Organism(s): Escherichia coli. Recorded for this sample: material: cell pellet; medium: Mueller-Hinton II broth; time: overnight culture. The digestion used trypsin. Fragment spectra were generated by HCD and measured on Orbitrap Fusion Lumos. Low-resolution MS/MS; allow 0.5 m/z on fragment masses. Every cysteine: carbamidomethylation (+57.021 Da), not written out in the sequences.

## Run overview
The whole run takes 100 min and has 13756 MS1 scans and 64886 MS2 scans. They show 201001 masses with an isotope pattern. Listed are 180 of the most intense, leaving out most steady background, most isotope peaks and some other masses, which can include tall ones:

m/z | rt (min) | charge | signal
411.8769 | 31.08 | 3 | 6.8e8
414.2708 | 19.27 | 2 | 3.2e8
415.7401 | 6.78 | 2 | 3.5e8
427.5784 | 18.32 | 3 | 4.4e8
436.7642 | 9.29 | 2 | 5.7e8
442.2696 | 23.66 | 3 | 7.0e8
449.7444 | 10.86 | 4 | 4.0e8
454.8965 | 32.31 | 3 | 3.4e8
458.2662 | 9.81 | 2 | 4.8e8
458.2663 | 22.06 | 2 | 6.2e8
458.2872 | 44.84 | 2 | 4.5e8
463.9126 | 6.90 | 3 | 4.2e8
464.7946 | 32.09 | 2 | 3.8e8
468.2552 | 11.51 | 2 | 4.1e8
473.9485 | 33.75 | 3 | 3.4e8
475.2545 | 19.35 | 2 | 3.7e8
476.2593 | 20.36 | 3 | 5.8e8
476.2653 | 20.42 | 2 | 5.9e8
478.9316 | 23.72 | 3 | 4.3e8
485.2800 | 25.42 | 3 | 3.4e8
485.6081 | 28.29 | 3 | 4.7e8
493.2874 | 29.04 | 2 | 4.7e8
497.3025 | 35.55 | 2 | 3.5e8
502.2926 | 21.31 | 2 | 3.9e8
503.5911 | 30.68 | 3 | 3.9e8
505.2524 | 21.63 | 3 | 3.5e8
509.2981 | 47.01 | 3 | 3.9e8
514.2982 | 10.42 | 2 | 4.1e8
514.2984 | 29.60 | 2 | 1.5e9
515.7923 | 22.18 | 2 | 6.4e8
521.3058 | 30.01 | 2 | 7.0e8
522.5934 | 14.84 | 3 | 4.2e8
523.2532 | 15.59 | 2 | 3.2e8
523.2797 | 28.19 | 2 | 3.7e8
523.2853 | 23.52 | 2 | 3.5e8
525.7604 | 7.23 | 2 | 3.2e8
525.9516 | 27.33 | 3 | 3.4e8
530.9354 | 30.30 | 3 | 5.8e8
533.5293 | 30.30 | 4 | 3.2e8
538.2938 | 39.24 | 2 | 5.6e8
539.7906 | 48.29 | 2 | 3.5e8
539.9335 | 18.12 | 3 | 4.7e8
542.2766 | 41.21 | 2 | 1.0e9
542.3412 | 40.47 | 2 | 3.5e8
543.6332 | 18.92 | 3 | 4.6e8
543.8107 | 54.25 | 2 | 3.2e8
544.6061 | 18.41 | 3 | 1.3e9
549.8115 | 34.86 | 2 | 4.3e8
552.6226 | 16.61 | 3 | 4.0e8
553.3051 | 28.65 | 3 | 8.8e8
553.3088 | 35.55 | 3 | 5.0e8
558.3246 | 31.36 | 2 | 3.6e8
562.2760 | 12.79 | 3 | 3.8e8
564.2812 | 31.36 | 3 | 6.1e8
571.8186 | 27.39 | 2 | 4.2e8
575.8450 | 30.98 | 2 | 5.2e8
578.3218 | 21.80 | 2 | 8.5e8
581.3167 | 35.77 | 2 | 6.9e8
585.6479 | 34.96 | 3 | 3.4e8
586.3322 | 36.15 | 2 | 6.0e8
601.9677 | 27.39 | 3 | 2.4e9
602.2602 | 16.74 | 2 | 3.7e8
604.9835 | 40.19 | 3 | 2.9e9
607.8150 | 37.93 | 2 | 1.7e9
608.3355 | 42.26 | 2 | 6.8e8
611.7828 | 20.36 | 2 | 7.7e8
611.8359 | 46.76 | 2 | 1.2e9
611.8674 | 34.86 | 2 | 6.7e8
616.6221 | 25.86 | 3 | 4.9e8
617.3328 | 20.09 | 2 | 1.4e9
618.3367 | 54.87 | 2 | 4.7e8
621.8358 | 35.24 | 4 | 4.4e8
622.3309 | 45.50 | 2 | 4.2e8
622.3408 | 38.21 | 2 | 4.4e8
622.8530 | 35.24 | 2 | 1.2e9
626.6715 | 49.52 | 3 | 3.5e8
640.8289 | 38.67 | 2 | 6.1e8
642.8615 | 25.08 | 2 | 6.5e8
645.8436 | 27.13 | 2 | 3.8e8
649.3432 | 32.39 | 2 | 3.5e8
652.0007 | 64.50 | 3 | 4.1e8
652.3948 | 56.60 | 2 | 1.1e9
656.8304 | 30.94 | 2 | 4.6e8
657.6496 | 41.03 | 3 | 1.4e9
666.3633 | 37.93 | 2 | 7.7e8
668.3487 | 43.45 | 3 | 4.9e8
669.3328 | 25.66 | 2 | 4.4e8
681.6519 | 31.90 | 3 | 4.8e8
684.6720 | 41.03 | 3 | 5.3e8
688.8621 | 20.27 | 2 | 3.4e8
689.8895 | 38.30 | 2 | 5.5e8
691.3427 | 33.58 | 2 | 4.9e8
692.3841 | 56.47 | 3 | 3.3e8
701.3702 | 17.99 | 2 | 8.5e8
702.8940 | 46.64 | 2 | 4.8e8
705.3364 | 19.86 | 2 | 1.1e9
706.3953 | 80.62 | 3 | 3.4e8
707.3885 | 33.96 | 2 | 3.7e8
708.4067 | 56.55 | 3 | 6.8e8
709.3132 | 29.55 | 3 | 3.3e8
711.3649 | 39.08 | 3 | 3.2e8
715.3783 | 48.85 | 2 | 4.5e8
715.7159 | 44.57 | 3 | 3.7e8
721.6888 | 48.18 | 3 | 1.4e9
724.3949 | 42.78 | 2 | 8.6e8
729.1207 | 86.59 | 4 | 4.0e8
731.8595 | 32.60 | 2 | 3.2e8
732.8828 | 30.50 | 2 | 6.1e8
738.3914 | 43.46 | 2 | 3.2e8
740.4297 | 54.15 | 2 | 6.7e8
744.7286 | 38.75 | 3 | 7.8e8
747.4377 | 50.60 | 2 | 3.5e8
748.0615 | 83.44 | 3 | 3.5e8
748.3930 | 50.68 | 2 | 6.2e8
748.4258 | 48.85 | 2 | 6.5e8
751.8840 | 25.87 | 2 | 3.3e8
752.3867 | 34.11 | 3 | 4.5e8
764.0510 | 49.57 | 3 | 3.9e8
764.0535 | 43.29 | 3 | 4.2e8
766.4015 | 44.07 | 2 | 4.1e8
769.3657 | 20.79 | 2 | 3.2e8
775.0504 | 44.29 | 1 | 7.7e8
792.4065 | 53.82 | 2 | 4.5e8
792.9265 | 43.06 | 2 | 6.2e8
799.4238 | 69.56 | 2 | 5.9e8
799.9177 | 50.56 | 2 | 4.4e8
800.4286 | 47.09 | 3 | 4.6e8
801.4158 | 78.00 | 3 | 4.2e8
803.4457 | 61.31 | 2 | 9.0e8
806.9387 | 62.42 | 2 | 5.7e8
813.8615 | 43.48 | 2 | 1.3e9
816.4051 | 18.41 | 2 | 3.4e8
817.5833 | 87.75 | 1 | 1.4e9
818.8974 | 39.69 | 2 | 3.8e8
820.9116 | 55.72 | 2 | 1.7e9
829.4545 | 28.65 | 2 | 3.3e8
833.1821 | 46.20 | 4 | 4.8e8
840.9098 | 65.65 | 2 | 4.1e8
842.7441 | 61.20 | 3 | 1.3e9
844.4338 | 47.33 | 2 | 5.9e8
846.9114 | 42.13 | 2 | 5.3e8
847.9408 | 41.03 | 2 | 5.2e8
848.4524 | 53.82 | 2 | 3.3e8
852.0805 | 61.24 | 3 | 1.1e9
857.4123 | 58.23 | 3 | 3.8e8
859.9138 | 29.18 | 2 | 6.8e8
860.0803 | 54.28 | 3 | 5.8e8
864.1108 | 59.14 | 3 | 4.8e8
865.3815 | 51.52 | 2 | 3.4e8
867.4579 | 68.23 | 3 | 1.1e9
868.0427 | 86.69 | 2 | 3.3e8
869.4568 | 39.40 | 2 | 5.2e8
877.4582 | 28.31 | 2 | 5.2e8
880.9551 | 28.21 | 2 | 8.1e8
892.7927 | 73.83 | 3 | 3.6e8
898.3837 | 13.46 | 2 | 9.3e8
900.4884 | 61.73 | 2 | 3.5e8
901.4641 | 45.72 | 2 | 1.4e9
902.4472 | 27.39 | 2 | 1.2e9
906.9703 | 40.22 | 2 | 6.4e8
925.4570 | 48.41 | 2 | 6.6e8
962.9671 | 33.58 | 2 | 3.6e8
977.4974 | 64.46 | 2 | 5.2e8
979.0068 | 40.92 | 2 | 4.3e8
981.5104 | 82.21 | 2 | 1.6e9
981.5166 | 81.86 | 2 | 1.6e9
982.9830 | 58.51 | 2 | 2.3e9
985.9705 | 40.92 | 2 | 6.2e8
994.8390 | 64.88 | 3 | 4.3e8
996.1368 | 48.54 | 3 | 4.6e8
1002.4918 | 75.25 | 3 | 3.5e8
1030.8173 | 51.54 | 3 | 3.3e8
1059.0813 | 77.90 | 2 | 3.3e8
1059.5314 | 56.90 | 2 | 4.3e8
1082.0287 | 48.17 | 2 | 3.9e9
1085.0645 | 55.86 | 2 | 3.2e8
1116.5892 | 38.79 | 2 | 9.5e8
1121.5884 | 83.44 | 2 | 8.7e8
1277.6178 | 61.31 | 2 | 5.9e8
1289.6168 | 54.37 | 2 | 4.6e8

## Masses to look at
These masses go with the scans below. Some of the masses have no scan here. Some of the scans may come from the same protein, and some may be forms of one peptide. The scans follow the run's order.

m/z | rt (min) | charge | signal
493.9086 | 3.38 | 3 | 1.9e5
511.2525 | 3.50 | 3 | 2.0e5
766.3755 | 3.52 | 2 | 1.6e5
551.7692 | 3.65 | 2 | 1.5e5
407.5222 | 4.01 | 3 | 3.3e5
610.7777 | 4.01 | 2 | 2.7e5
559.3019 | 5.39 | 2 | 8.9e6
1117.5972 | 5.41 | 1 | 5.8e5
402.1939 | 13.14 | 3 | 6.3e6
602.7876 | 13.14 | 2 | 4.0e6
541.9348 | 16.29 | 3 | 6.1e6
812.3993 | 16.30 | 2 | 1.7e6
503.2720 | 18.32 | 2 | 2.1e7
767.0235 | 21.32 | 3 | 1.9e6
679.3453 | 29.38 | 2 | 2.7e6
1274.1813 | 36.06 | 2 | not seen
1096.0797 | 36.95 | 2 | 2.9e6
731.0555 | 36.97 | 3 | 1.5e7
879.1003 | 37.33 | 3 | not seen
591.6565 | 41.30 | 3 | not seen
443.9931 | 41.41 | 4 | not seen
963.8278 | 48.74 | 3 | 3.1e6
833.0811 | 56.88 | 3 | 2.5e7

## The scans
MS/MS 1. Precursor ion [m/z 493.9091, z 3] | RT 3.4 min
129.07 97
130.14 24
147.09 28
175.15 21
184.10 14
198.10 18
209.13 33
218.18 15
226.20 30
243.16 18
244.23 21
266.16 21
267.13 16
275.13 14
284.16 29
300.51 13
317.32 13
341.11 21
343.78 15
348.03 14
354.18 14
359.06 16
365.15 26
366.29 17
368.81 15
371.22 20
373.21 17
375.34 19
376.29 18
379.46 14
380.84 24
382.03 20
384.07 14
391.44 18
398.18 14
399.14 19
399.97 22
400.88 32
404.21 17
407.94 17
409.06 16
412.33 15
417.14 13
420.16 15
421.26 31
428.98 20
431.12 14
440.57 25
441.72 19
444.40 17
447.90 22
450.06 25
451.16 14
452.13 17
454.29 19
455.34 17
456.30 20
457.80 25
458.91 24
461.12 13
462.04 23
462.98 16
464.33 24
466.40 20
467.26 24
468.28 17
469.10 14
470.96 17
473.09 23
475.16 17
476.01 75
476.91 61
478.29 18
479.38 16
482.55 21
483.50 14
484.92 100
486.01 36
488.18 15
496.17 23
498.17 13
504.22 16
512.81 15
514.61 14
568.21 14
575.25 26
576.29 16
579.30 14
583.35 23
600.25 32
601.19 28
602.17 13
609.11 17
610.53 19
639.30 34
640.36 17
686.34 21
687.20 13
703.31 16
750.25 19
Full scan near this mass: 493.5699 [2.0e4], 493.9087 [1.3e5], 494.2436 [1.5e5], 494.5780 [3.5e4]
Interpreted peaks: 147.09 = y1; 284.16 = y2; 421.26 = y3; 568.21 = y4; 639.30 = y5; 243.16 = b2; 371.22 = b3; 600.25 = b5; 129.07 = y1-H2O; 266.16 = y2-H2O; 354.18 = b3-NH3; 467.26 = b4-H2O; 640.36 = y5 isotope
Peptide matches:
- NKQNDLQAM(ox)HHK (confidence 0.99)

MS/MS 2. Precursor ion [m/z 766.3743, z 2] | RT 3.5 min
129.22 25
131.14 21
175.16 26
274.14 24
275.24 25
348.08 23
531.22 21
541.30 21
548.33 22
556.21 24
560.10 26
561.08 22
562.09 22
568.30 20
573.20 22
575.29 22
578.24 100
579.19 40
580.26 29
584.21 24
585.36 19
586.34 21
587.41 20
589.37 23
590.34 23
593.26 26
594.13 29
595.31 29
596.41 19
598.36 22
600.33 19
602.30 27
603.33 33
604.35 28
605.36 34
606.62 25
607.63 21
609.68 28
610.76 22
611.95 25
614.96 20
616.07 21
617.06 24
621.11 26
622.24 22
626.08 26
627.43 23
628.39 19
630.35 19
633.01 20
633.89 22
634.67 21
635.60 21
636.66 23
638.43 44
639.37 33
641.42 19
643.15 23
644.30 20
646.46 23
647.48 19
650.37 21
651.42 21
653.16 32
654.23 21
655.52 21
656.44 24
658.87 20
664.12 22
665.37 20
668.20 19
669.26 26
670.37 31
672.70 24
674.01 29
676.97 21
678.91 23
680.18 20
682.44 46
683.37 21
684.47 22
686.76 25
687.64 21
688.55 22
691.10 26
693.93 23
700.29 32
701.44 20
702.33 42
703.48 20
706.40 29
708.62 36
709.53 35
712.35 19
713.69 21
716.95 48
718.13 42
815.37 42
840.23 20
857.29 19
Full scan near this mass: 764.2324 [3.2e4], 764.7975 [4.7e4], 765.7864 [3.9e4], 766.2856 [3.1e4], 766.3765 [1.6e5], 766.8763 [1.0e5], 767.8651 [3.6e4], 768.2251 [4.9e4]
Interpreted peaks: 815.37 = y7; 716.95 = b6; 560.10 = a5
Peptide matches:
- LCEANEPEKADKK (confidence 0.90)

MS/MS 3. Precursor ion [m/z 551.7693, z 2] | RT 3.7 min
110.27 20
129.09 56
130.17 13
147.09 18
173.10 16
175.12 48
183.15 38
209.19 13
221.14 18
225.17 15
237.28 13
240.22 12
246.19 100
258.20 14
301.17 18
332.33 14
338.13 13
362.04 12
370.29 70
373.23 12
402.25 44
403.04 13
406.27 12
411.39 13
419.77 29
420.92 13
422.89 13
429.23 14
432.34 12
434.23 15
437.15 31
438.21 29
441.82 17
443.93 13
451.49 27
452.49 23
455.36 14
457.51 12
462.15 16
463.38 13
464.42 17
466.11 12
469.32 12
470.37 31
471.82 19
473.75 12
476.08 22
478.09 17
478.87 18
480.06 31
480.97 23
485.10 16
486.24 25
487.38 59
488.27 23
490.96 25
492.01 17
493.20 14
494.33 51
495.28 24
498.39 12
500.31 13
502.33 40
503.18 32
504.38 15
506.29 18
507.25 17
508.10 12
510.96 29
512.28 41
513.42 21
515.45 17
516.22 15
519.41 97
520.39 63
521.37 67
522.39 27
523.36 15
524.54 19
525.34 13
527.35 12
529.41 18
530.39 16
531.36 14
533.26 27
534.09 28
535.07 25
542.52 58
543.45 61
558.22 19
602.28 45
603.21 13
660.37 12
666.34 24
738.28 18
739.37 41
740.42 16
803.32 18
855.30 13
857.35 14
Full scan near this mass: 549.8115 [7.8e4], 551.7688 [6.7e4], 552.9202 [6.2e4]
Interpreted peaks: 175.12 = y1; 246.19 = y2; 432.34 = y4; 519.41 = y5; 666.34 = y6; 803.32 = y7; 402.25 = y7²⁺; 502.33 = y9²⁺; 437.15 = b4; 857.35 = b8; 183.15 = b2-H2O; 173.10 = a2; 542.52 = p-H2O²⁺; 110.27 = immonium H
Peptide matches:
- VTVHM(ox)SADAR (confidence 0.99)

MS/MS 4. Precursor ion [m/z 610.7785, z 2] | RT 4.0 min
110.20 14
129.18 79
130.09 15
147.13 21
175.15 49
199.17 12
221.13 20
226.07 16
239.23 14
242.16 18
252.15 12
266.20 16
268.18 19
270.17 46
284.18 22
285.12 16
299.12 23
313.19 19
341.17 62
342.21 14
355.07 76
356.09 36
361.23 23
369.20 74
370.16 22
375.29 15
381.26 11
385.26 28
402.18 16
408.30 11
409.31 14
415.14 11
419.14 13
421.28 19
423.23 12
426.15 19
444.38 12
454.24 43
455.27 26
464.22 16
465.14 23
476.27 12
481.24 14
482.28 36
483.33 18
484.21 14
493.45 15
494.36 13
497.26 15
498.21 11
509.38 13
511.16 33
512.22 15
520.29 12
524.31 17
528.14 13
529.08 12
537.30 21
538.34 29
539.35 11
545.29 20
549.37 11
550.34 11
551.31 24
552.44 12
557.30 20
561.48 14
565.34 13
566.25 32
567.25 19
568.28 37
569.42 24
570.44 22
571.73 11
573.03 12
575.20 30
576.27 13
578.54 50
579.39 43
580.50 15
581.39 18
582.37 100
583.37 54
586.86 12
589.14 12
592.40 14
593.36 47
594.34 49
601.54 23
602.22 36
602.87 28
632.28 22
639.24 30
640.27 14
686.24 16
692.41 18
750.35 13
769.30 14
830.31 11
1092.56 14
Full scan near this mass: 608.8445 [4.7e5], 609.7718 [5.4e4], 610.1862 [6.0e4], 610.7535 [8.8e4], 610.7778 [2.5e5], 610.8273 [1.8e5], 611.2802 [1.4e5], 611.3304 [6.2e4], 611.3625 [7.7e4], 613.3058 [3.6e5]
Relative to scan 1, this peptide measures about 259.16 Da lighter. Shared peaks include that scan's y1, y2, y3, y4 and y5. Shifted by that mass: that scan's b5 to 341.17 (b3 here).
Interpreted peaks: 147.13 = y1; 284.18 = y2; 421.28 = y3; 568.28 = y4; 639.24 = y5; 226.07 = b2; 341.17 = b3; 454.24 = b4; 582.37 = b5; 129.18 = y1-H2O; 266.20 = y2-H2O; 550.34 = y4-H2O; 551.31 = y4-NH3; 750.35 = y6-NH3; 1092.56 = y9-NH3; 313.19 = a3; 110.20 = immonium H; 552.44 = y4-NH3 isotope; 640.27 = y5 isotope
Peptide matches:
- (pyro)-QNDLQAM(ox)HHK (confidence 0.99)

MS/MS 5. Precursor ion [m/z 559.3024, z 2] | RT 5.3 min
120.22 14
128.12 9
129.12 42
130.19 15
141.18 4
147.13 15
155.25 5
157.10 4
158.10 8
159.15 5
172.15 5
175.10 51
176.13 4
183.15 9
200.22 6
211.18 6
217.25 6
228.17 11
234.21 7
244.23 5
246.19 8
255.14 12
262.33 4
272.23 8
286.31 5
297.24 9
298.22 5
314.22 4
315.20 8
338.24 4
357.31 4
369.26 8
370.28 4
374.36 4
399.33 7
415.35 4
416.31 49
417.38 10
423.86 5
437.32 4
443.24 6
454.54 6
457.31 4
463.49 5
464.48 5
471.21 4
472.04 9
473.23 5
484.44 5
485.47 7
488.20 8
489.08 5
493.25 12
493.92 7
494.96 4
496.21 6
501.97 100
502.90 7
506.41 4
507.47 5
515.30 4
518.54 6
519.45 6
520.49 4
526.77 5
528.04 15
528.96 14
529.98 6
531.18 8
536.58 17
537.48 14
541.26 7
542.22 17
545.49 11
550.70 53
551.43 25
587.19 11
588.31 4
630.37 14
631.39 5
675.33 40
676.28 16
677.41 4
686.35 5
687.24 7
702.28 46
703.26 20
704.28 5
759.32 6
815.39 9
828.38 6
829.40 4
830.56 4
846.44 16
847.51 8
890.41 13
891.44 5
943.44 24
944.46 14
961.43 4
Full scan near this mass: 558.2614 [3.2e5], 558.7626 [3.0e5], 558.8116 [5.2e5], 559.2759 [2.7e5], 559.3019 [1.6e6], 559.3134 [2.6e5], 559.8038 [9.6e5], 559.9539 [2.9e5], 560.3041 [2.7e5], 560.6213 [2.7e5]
Interpreted peaks: 175.10 = y1; 416.31 = y3; 531.18 = y4; 630.37 = y5; 759.32 = y6; 846.44 = y7; 501.97 = y8²⁺; 272.23 = b2; 488.20 = b4; 587.19 = b5; 702.28 = b6; 815.39 = b7; 943.44 = b8; 157.10 = y1-H2O; 158.10 = y1-NH3; 255.14 = b2-NH3; 471.21 = b4-NH3; 550.70 = p-H2O²⁺; 417.38 = y3 isotope; 588.31 = b5 isotope; 631.39 = y5 isotope; 703.26 = b6 isotope; 847.51 = y7 isotope; 944.46 = b8 isotope
Peptide matches:
- DRSEVDLKR (confidence 0.99)

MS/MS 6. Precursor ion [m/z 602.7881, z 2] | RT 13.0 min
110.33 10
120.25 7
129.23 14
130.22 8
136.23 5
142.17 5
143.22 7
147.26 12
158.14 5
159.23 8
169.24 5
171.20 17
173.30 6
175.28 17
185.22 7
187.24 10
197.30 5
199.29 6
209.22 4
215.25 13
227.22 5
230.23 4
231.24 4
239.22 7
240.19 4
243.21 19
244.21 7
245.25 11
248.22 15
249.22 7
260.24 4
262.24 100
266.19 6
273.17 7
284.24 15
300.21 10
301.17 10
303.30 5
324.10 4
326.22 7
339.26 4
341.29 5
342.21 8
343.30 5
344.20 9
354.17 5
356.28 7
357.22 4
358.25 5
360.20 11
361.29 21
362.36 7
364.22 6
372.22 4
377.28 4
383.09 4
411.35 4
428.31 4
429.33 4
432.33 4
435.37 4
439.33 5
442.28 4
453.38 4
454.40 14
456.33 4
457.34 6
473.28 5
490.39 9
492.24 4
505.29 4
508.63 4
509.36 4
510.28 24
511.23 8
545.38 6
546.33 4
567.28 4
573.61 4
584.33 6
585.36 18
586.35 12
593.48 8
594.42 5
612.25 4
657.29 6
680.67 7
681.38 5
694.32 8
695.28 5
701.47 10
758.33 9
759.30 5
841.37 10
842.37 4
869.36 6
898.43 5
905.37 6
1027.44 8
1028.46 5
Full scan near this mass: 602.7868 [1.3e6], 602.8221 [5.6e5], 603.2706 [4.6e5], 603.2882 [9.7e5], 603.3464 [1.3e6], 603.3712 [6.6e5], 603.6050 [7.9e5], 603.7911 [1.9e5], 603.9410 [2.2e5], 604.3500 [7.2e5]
Interpreted peaks: 147.26 = y1; 284.24 = y2; 510.28 = y4; 657.29 = y5; 758.33 = y6; 905.37 = y7; 171.20 = b2; 300.21 = b3; 129.23 = y1-H2O; 266.19 = y2-H2O; 429.33 = b4-H2O; 143.22 = a2; 511.23 = y4 isotope; 759.30 = y6 isotope
Peptide matches:
- LGEFTM(ox)PEHK (confidence 0.99)

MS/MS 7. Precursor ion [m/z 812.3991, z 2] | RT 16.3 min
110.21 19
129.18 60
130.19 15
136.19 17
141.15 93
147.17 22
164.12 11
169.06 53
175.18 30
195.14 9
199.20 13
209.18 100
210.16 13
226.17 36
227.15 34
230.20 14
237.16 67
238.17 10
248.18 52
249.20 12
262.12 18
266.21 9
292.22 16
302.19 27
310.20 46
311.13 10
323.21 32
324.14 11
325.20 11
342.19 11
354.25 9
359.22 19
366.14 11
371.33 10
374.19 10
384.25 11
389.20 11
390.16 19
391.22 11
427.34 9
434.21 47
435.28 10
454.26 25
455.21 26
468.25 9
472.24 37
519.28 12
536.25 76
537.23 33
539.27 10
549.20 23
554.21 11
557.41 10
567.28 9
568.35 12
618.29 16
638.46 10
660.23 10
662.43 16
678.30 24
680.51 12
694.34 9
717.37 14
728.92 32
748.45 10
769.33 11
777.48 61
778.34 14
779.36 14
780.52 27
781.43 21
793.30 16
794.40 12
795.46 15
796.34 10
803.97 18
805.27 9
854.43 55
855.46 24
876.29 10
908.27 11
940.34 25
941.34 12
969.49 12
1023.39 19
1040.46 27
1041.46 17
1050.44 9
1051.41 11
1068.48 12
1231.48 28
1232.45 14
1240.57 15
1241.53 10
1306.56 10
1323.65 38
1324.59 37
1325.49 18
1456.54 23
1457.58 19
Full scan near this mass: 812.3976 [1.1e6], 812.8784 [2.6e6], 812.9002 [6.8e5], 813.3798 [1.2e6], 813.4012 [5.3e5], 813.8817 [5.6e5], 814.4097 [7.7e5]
Interpreted peaks: 175.18 = y1; 262.12 = y2; 519.28 = y4; 618.29 = y5; 717.37 = y6; 854.43 = y7; 969.49 = y8; 1040.46 = y9; 1240.57 = y11; 694.34 = y12²⁺; 237.16 = b2; 384.25 = b3; 374.19 = y3-NH3; 366.14 = b3-H2O; 209.18 = a2; 855.46 = y7 isotope; 1041.46 = y9 isotope; 1241.53 = y11 isotope
Peptide matches:
- HVM(ox)SIADHVVQESR (confidence 0.99)

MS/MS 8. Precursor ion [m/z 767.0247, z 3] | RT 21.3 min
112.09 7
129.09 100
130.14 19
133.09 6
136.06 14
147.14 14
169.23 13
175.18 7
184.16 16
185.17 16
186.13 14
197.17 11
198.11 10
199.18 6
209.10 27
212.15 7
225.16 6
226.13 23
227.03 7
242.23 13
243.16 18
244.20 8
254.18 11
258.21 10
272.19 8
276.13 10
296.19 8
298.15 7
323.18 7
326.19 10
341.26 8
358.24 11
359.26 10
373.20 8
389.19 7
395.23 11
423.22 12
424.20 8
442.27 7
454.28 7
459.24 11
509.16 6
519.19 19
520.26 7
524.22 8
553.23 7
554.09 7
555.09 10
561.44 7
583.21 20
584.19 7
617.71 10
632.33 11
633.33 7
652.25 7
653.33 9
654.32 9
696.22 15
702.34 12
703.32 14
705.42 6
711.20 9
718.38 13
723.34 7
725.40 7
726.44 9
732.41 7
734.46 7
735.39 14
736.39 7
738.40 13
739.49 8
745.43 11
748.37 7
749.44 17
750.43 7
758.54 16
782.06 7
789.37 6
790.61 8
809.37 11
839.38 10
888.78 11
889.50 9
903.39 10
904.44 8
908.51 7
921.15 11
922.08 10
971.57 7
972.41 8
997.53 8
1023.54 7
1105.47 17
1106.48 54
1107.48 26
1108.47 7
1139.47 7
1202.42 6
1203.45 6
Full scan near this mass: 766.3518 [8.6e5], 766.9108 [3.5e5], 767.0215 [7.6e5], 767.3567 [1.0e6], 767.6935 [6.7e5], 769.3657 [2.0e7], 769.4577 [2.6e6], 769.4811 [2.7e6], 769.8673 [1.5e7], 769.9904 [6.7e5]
Interpreted peaks: 147.14 = y1; 276.13 = y2; 423.22 = y3; 212.15 = y3²⁺; 583.21 = y4; 696.22 = y5; 809.37 = y6; 972.41 = y7; 1202.42 = y9; 758.54 = y12²⁺; 921.15 = y15²⁺; 971.57 = y16²⁺; 243.16 = b2; 358.24 = b3; 459.24 = b4; 129.09 = y1-H2O; 258.21 = y2-H2O; 225.16 = b2-H2O; 226.13 = b2-NH3; 442.27 = b4-NH3; 136.06 = immonium Y; 584.19 = y4 isotope
Peptide matches:
- NKDTPVEQGKDDYLICM(ox)EK (confidence 0.99)

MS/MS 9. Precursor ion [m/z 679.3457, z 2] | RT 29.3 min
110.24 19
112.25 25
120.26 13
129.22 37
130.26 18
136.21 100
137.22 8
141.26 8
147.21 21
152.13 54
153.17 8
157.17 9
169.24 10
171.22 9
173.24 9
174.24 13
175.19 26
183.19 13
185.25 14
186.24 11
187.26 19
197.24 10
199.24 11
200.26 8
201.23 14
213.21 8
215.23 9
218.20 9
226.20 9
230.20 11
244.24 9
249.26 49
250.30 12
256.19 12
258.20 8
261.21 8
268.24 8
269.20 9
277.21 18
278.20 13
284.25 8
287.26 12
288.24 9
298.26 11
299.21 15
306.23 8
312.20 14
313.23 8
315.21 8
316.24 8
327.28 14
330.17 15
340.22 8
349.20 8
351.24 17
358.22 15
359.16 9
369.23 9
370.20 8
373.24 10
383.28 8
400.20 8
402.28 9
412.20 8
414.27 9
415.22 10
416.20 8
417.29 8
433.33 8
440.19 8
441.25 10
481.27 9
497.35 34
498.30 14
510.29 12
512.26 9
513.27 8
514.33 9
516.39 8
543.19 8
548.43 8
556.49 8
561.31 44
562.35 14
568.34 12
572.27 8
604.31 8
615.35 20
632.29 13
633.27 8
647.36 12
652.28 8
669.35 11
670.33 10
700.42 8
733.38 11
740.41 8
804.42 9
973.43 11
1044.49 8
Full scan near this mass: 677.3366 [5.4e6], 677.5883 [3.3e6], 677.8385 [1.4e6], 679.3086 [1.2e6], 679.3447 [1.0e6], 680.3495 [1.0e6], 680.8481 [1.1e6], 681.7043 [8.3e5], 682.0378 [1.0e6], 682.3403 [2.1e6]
Interpreted peaks: 147.21 = y1; 351.24 = y3; 561.31 = y5; 733.38 = y7; 804.42 = y8; 277.21 = b2; 440.19 = b3; 129.22 = y1-H2O; 615.35 = y6-NH3; 249.26 = a2; 412.20 = a3; 136.21 = immonium Y; 562.35 = y5 isotope
Peptide matches:
- IYYNATAPLM(ox)GK (confidence 0.99)

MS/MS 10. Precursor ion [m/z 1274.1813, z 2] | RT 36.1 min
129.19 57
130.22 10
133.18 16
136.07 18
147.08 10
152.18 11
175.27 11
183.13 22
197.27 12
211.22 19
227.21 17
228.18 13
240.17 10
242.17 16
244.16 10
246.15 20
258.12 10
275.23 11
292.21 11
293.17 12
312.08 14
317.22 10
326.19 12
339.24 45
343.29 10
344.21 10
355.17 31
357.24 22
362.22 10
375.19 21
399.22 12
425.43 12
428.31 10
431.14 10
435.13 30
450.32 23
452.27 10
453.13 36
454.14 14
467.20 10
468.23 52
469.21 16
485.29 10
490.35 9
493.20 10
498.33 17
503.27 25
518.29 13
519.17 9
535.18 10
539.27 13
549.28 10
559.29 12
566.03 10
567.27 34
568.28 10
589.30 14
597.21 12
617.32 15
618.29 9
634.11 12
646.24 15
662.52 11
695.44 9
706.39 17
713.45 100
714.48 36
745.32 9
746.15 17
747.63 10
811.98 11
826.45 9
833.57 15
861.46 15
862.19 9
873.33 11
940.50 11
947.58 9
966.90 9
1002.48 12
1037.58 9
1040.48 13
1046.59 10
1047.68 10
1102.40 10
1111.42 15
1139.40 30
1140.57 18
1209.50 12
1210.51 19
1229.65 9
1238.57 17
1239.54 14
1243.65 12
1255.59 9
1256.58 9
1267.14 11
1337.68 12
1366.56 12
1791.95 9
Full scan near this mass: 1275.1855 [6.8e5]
Interpreted peaks: 147.08 = y1; 246.15 = y2; 375.19 = y3; 503.27 = y4; 713.45 = y6; 826.45 = y7; 940.50 = y8; 326.19 = b3; 617.32 = b5; 745.32 = b6; 873.33 = b7; 1002.48 = b8; 1139.40 = b9; 1238.57 = b10; 1366.56 = b11; 129.19 = y1-H2O; 485.29 = y4-H2O; 695.44 = y6-H2O; 589.30 = a5; 1210.51 = a10; 1111.42 = a9 or y19²⁺; 136.07 = immonium Y; 714.48 = y6 isotope; 1140.57 = b9 isotope; 1239.54 = b10 isotope
Peptide matches:
- VPEQYQQEHVQGAINIPLKEVK (confidence 0.99)

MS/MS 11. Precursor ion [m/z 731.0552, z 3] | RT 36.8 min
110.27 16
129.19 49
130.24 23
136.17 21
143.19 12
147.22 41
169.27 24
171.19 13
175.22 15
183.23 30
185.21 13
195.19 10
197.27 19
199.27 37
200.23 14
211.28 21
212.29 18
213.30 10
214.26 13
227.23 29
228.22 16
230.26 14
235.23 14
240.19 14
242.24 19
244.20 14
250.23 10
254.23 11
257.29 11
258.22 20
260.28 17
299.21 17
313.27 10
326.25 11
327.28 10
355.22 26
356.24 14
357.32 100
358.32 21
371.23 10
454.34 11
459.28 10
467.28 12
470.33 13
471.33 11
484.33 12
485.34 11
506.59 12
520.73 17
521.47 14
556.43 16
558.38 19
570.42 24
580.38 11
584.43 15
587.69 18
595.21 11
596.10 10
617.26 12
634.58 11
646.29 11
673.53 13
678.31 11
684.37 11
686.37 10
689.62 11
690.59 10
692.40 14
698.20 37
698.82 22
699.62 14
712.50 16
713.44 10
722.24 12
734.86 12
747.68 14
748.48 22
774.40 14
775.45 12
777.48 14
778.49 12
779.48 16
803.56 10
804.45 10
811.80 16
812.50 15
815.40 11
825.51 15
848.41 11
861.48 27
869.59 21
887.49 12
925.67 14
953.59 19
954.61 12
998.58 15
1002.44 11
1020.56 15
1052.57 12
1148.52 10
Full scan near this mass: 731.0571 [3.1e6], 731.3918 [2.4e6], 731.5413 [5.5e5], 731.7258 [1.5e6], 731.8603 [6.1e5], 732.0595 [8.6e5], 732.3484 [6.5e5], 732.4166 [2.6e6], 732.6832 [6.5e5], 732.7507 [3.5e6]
Against scan 10, this peptide measures about 356.20 Da lighter. Shared peaks include that scan's b3, b8 and y1. Moved by the same mass: scan 10's y6 to 357.32 (y3 here), y7 to 470.33 (y4 here), y8 to 584.43 (y5 here).
Interpreted peaks: 147.22 = y1; 260.28 = y2; 357.32 = y3; 470.33 = y4; 584.43 = y5; 825.51 = y8; 953.59 = y9; 1052.57 = y10; 869.59 = y15²⁺; 698.20 = y18³⁺; 197.27 = b2; 326.25 = b3; 454.34 = b4; 1002.44 = b8; 570.42 = b9²⁺; 712.50 = b12²⁺; 861.48 = b15²⁺; 129.19 = y1-H2O; 169.27 = a2; 110.27 = immonium H; 136.17 = immonium Y; 358.32 = y3 isotope; 954.61 = y9 isotope
Peptide matches:
- VPEQYQQEHVQGAINIPLK (confidence 0.99)

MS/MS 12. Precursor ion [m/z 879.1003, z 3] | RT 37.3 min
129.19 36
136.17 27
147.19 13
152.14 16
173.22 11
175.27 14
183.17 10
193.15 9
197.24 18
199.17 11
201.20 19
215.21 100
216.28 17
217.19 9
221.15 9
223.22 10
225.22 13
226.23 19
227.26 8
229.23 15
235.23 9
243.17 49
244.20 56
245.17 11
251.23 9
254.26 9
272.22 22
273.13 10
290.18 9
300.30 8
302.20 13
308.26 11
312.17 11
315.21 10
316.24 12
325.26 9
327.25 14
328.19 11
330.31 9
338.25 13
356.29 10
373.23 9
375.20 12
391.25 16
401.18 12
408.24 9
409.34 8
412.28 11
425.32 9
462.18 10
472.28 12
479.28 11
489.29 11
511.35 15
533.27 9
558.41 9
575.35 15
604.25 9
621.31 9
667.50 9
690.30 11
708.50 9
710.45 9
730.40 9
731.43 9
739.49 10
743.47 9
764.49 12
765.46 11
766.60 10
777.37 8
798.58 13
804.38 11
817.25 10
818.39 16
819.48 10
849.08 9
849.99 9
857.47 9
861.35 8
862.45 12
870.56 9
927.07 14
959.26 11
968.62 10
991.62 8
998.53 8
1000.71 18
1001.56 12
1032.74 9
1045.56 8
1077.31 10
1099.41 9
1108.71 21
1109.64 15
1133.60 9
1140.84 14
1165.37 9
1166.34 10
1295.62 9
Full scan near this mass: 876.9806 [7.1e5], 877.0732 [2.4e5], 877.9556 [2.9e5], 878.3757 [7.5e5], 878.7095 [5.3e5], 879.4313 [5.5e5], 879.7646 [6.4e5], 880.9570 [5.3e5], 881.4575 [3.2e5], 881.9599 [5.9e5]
Interpreted peaks: 147.19 = y1; 244.20 = y2; 391.25 = y3; 462.18 = y4; 575.35 = y5; 690.30 = y6; 818.39 = y7; 1045.56 = y10; 849.08 = y16²⁺; 959.26 = y18²⁺; 1032.74 = y19²⁺; 1140.84 = y21²⁺; 243.17 = b2; 356.29 = b3; 129.19 = y1-H2O; 226.23 = y2-H2O; 373.23 = y3-H2O; 338.25 = b3-H2O; 215.21 = a2; 798.58 = y15²⁺ or y22³⁺; 136.17 = immonium Y; 819.48 = y7 isotope
Peptide matches:
- EILSEM(ox)GYTHVENAGGLKDIAM(ox)PK (confidence 0.99)

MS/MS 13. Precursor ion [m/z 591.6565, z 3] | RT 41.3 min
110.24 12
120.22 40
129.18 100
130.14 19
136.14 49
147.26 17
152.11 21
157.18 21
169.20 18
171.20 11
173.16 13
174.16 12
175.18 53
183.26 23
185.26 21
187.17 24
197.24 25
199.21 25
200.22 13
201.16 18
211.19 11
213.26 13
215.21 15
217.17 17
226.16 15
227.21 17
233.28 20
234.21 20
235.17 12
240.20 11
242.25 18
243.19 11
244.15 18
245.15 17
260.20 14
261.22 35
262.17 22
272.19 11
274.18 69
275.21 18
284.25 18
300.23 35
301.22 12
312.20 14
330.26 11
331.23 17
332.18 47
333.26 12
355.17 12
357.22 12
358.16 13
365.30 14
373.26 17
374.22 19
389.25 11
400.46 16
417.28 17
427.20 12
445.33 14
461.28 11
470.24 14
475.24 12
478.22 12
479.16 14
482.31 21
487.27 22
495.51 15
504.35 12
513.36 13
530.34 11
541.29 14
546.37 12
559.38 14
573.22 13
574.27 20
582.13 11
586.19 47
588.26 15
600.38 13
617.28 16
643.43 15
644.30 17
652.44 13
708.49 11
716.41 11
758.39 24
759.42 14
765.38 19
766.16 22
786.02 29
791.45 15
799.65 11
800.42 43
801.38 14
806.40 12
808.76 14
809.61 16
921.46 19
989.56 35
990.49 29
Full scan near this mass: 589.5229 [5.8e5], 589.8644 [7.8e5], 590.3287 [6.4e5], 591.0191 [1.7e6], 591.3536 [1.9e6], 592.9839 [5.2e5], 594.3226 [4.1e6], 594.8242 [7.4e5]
Interpreted peaks: 175.18 = y1; 482.31 = y4; 652.44 = y11²⁺; 765.38 = y13²⁺; 244.15 = b2; 171.20 = b3²⁺; 470.24 = b4; 226.16 = b2-H2O; 129.18 = a1; 120.22 = immonium F
Peptide matches:
- RSPEW(kyn)SAFGIRPPLR (confidence 0.85)

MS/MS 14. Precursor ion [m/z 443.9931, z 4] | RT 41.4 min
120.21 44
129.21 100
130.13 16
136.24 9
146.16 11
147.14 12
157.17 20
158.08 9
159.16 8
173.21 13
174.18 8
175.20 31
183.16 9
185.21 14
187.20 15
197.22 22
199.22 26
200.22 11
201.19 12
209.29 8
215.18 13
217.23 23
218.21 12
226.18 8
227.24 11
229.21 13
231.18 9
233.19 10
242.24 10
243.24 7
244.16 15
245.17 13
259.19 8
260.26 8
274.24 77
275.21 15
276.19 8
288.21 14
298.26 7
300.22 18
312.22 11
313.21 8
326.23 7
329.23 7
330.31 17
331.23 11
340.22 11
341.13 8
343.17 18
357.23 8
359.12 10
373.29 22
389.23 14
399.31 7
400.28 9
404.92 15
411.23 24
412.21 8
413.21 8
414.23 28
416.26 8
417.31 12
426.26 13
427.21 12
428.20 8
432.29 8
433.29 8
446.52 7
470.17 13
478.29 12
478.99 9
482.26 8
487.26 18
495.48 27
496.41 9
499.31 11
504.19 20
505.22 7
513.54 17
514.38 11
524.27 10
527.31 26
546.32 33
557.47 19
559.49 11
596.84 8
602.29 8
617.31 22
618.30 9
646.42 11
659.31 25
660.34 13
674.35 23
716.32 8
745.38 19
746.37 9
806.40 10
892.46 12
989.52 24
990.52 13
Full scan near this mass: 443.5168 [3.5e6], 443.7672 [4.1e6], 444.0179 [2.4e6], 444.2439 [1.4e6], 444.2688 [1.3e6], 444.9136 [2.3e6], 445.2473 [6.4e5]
Same neutral mass as scan 13, in a different charge state and at about the same time. Recurring here: scan 13's b2, b4, y1 and y4.
Interpreted peaks: 175.20 = y1; 288.21 = y2; 482.26 = y4; 404.92 = y7²⁺; 557.47 = y10²⁺; 244.16 = b2; 470.17 = b4; 646.42 = b11²⁺; 226.18 = b2-H2O; 129.21 = a1; 478.29 = y8²⁺ or y12³⁺; 120.21 = immonium F
Peptide matches:
- RSPEW(kyn)SAFGIRPPLR (confidence 0.90)

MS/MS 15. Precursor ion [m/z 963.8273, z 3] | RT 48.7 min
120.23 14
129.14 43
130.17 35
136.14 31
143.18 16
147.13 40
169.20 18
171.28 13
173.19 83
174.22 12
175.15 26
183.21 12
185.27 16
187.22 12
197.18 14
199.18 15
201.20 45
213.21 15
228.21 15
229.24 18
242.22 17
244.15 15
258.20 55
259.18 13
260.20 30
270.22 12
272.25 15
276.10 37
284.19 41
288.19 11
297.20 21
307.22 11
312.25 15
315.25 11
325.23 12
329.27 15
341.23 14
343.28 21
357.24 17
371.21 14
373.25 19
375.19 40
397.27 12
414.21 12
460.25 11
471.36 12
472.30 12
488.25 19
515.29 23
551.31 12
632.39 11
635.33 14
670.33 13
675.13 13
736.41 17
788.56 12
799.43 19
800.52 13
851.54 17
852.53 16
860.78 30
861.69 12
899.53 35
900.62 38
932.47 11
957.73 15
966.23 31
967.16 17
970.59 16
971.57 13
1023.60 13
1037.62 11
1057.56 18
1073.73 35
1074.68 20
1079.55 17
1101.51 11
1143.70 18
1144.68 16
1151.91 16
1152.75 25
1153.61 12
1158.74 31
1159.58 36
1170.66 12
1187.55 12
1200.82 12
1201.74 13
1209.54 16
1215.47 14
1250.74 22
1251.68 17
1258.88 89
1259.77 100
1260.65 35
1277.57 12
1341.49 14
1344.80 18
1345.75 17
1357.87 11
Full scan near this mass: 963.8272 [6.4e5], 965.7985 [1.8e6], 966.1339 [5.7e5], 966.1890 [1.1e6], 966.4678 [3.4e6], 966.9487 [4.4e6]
Interpreted peaks: 147.13 = y1; 260.20 = y2; 373.25 = y3; 488.25 = y4; 1152.75 = y19²⁺; 1209.54 = y20²⁺; 201.20 = b2; 258.20 = b3; 371.21 = b4; 1258.88 = b22²⁺; 129.14 = y1-H2O; 242.22 = y2-H2O; 183.21 = b2-H2O; 1037.62 = b10-NH3; 173.19 = a2; 471.36 = y4-NH3 or b9²⁺; 788.56 = y7 or b14²⁺; 1201.74 = y10 or b21²⁺; 136.14 = immonium Y
Peptide matches:
- SLGITNPEEIDRYSLRQEANN(deam)DILK (confidence 0.25)
- SLGITN(deam)PEEIDRYSLRQEANNDILK (confidence 0.25)
- SLGITNPEEIDRYSLRQEAN(deam)NDILK (confidence 0.25)
- SLGITNPEEIDRYSLRQEANNDILK with an M+1 precursor (confidence 0.05)

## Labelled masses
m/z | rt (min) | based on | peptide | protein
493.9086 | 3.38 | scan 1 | NKQNDLQAM(ox)HHK | pyrD
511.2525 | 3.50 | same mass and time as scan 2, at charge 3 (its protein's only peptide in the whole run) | LCEANEPEKADKK | yebO (rests on one peptide)
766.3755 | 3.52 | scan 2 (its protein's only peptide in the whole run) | LCEANEPEKADKK | yebO (rests on one peptide)
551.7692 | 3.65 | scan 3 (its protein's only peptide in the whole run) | VTVHM(ox)SADAR | dsdA (rests on one peptide)
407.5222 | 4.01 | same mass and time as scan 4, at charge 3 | (pyro)-QNDLQAM(ox)HHK | pyrD
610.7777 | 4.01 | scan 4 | (pyro)-QNDLQAM(ox)HHK | pyrD
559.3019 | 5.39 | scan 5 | DRSEVDLKR | yaeH
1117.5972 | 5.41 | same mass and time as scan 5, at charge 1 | DRSEVDLKR | yaeH
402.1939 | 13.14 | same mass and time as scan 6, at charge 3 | LGEFTM(ox)PEHK | rob
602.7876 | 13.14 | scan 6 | LGEFTM(ox)PEHK | rob
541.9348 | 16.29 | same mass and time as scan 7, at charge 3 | HVM(ox)SIADHVVQESR | rsfS
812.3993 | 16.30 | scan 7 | HVM(ox)SIADHVVQESR | rsfS
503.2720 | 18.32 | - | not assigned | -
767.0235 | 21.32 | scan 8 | NKDTPVEQGKDDYLICM(ox)EK | pyrD
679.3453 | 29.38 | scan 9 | IYYNATAPLM(ox)GK | lnt
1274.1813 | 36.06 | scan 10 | VPEQYQQEHVQGAINIPLKEVK | pspE
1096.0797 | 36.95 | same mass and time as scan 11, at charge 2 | VPEQYQQEHVQGAINIPLK | pspE
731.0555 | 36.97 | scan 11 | VPEQYQQEHVQGAINIPLK | pspE
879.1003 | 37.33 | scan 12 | EILSEM(ox)GYTHVENAGGLKDIAM(ox)PK | pspE
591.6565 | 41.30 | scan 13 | RSPEW(kyn)SAFGIRPPLR | rob
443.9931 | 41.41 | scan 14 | RSPEW(kyn)SAFGIRPPLR | rob
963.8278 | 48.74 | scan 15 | SLGITNPEEIDRYSLRQEANN(deam)DILK (only a guess) | yaeH, if the peptide is right
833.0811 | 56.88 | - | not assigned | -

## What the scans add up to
- Scans 1, 4 and 8: 3 peptides of Dihydroorotate dehydrogenase (quinone) (pyrD, P0A7E2). These scans cover residues 143-161 and 199-210 of its 336 residues.
- Scans 6, 13 and 14: 2 peptides of Right origin-binding protein (rob, P0ACI1). These scans cover residues 105-129 of its 289 residues.
- Scans 10, 11 and 12: 3 peptides of Thiosulfate sulfurtransferase PspE (pspE, P23857). These scans cover residues 28-49 and 78-101 of its 104 residues.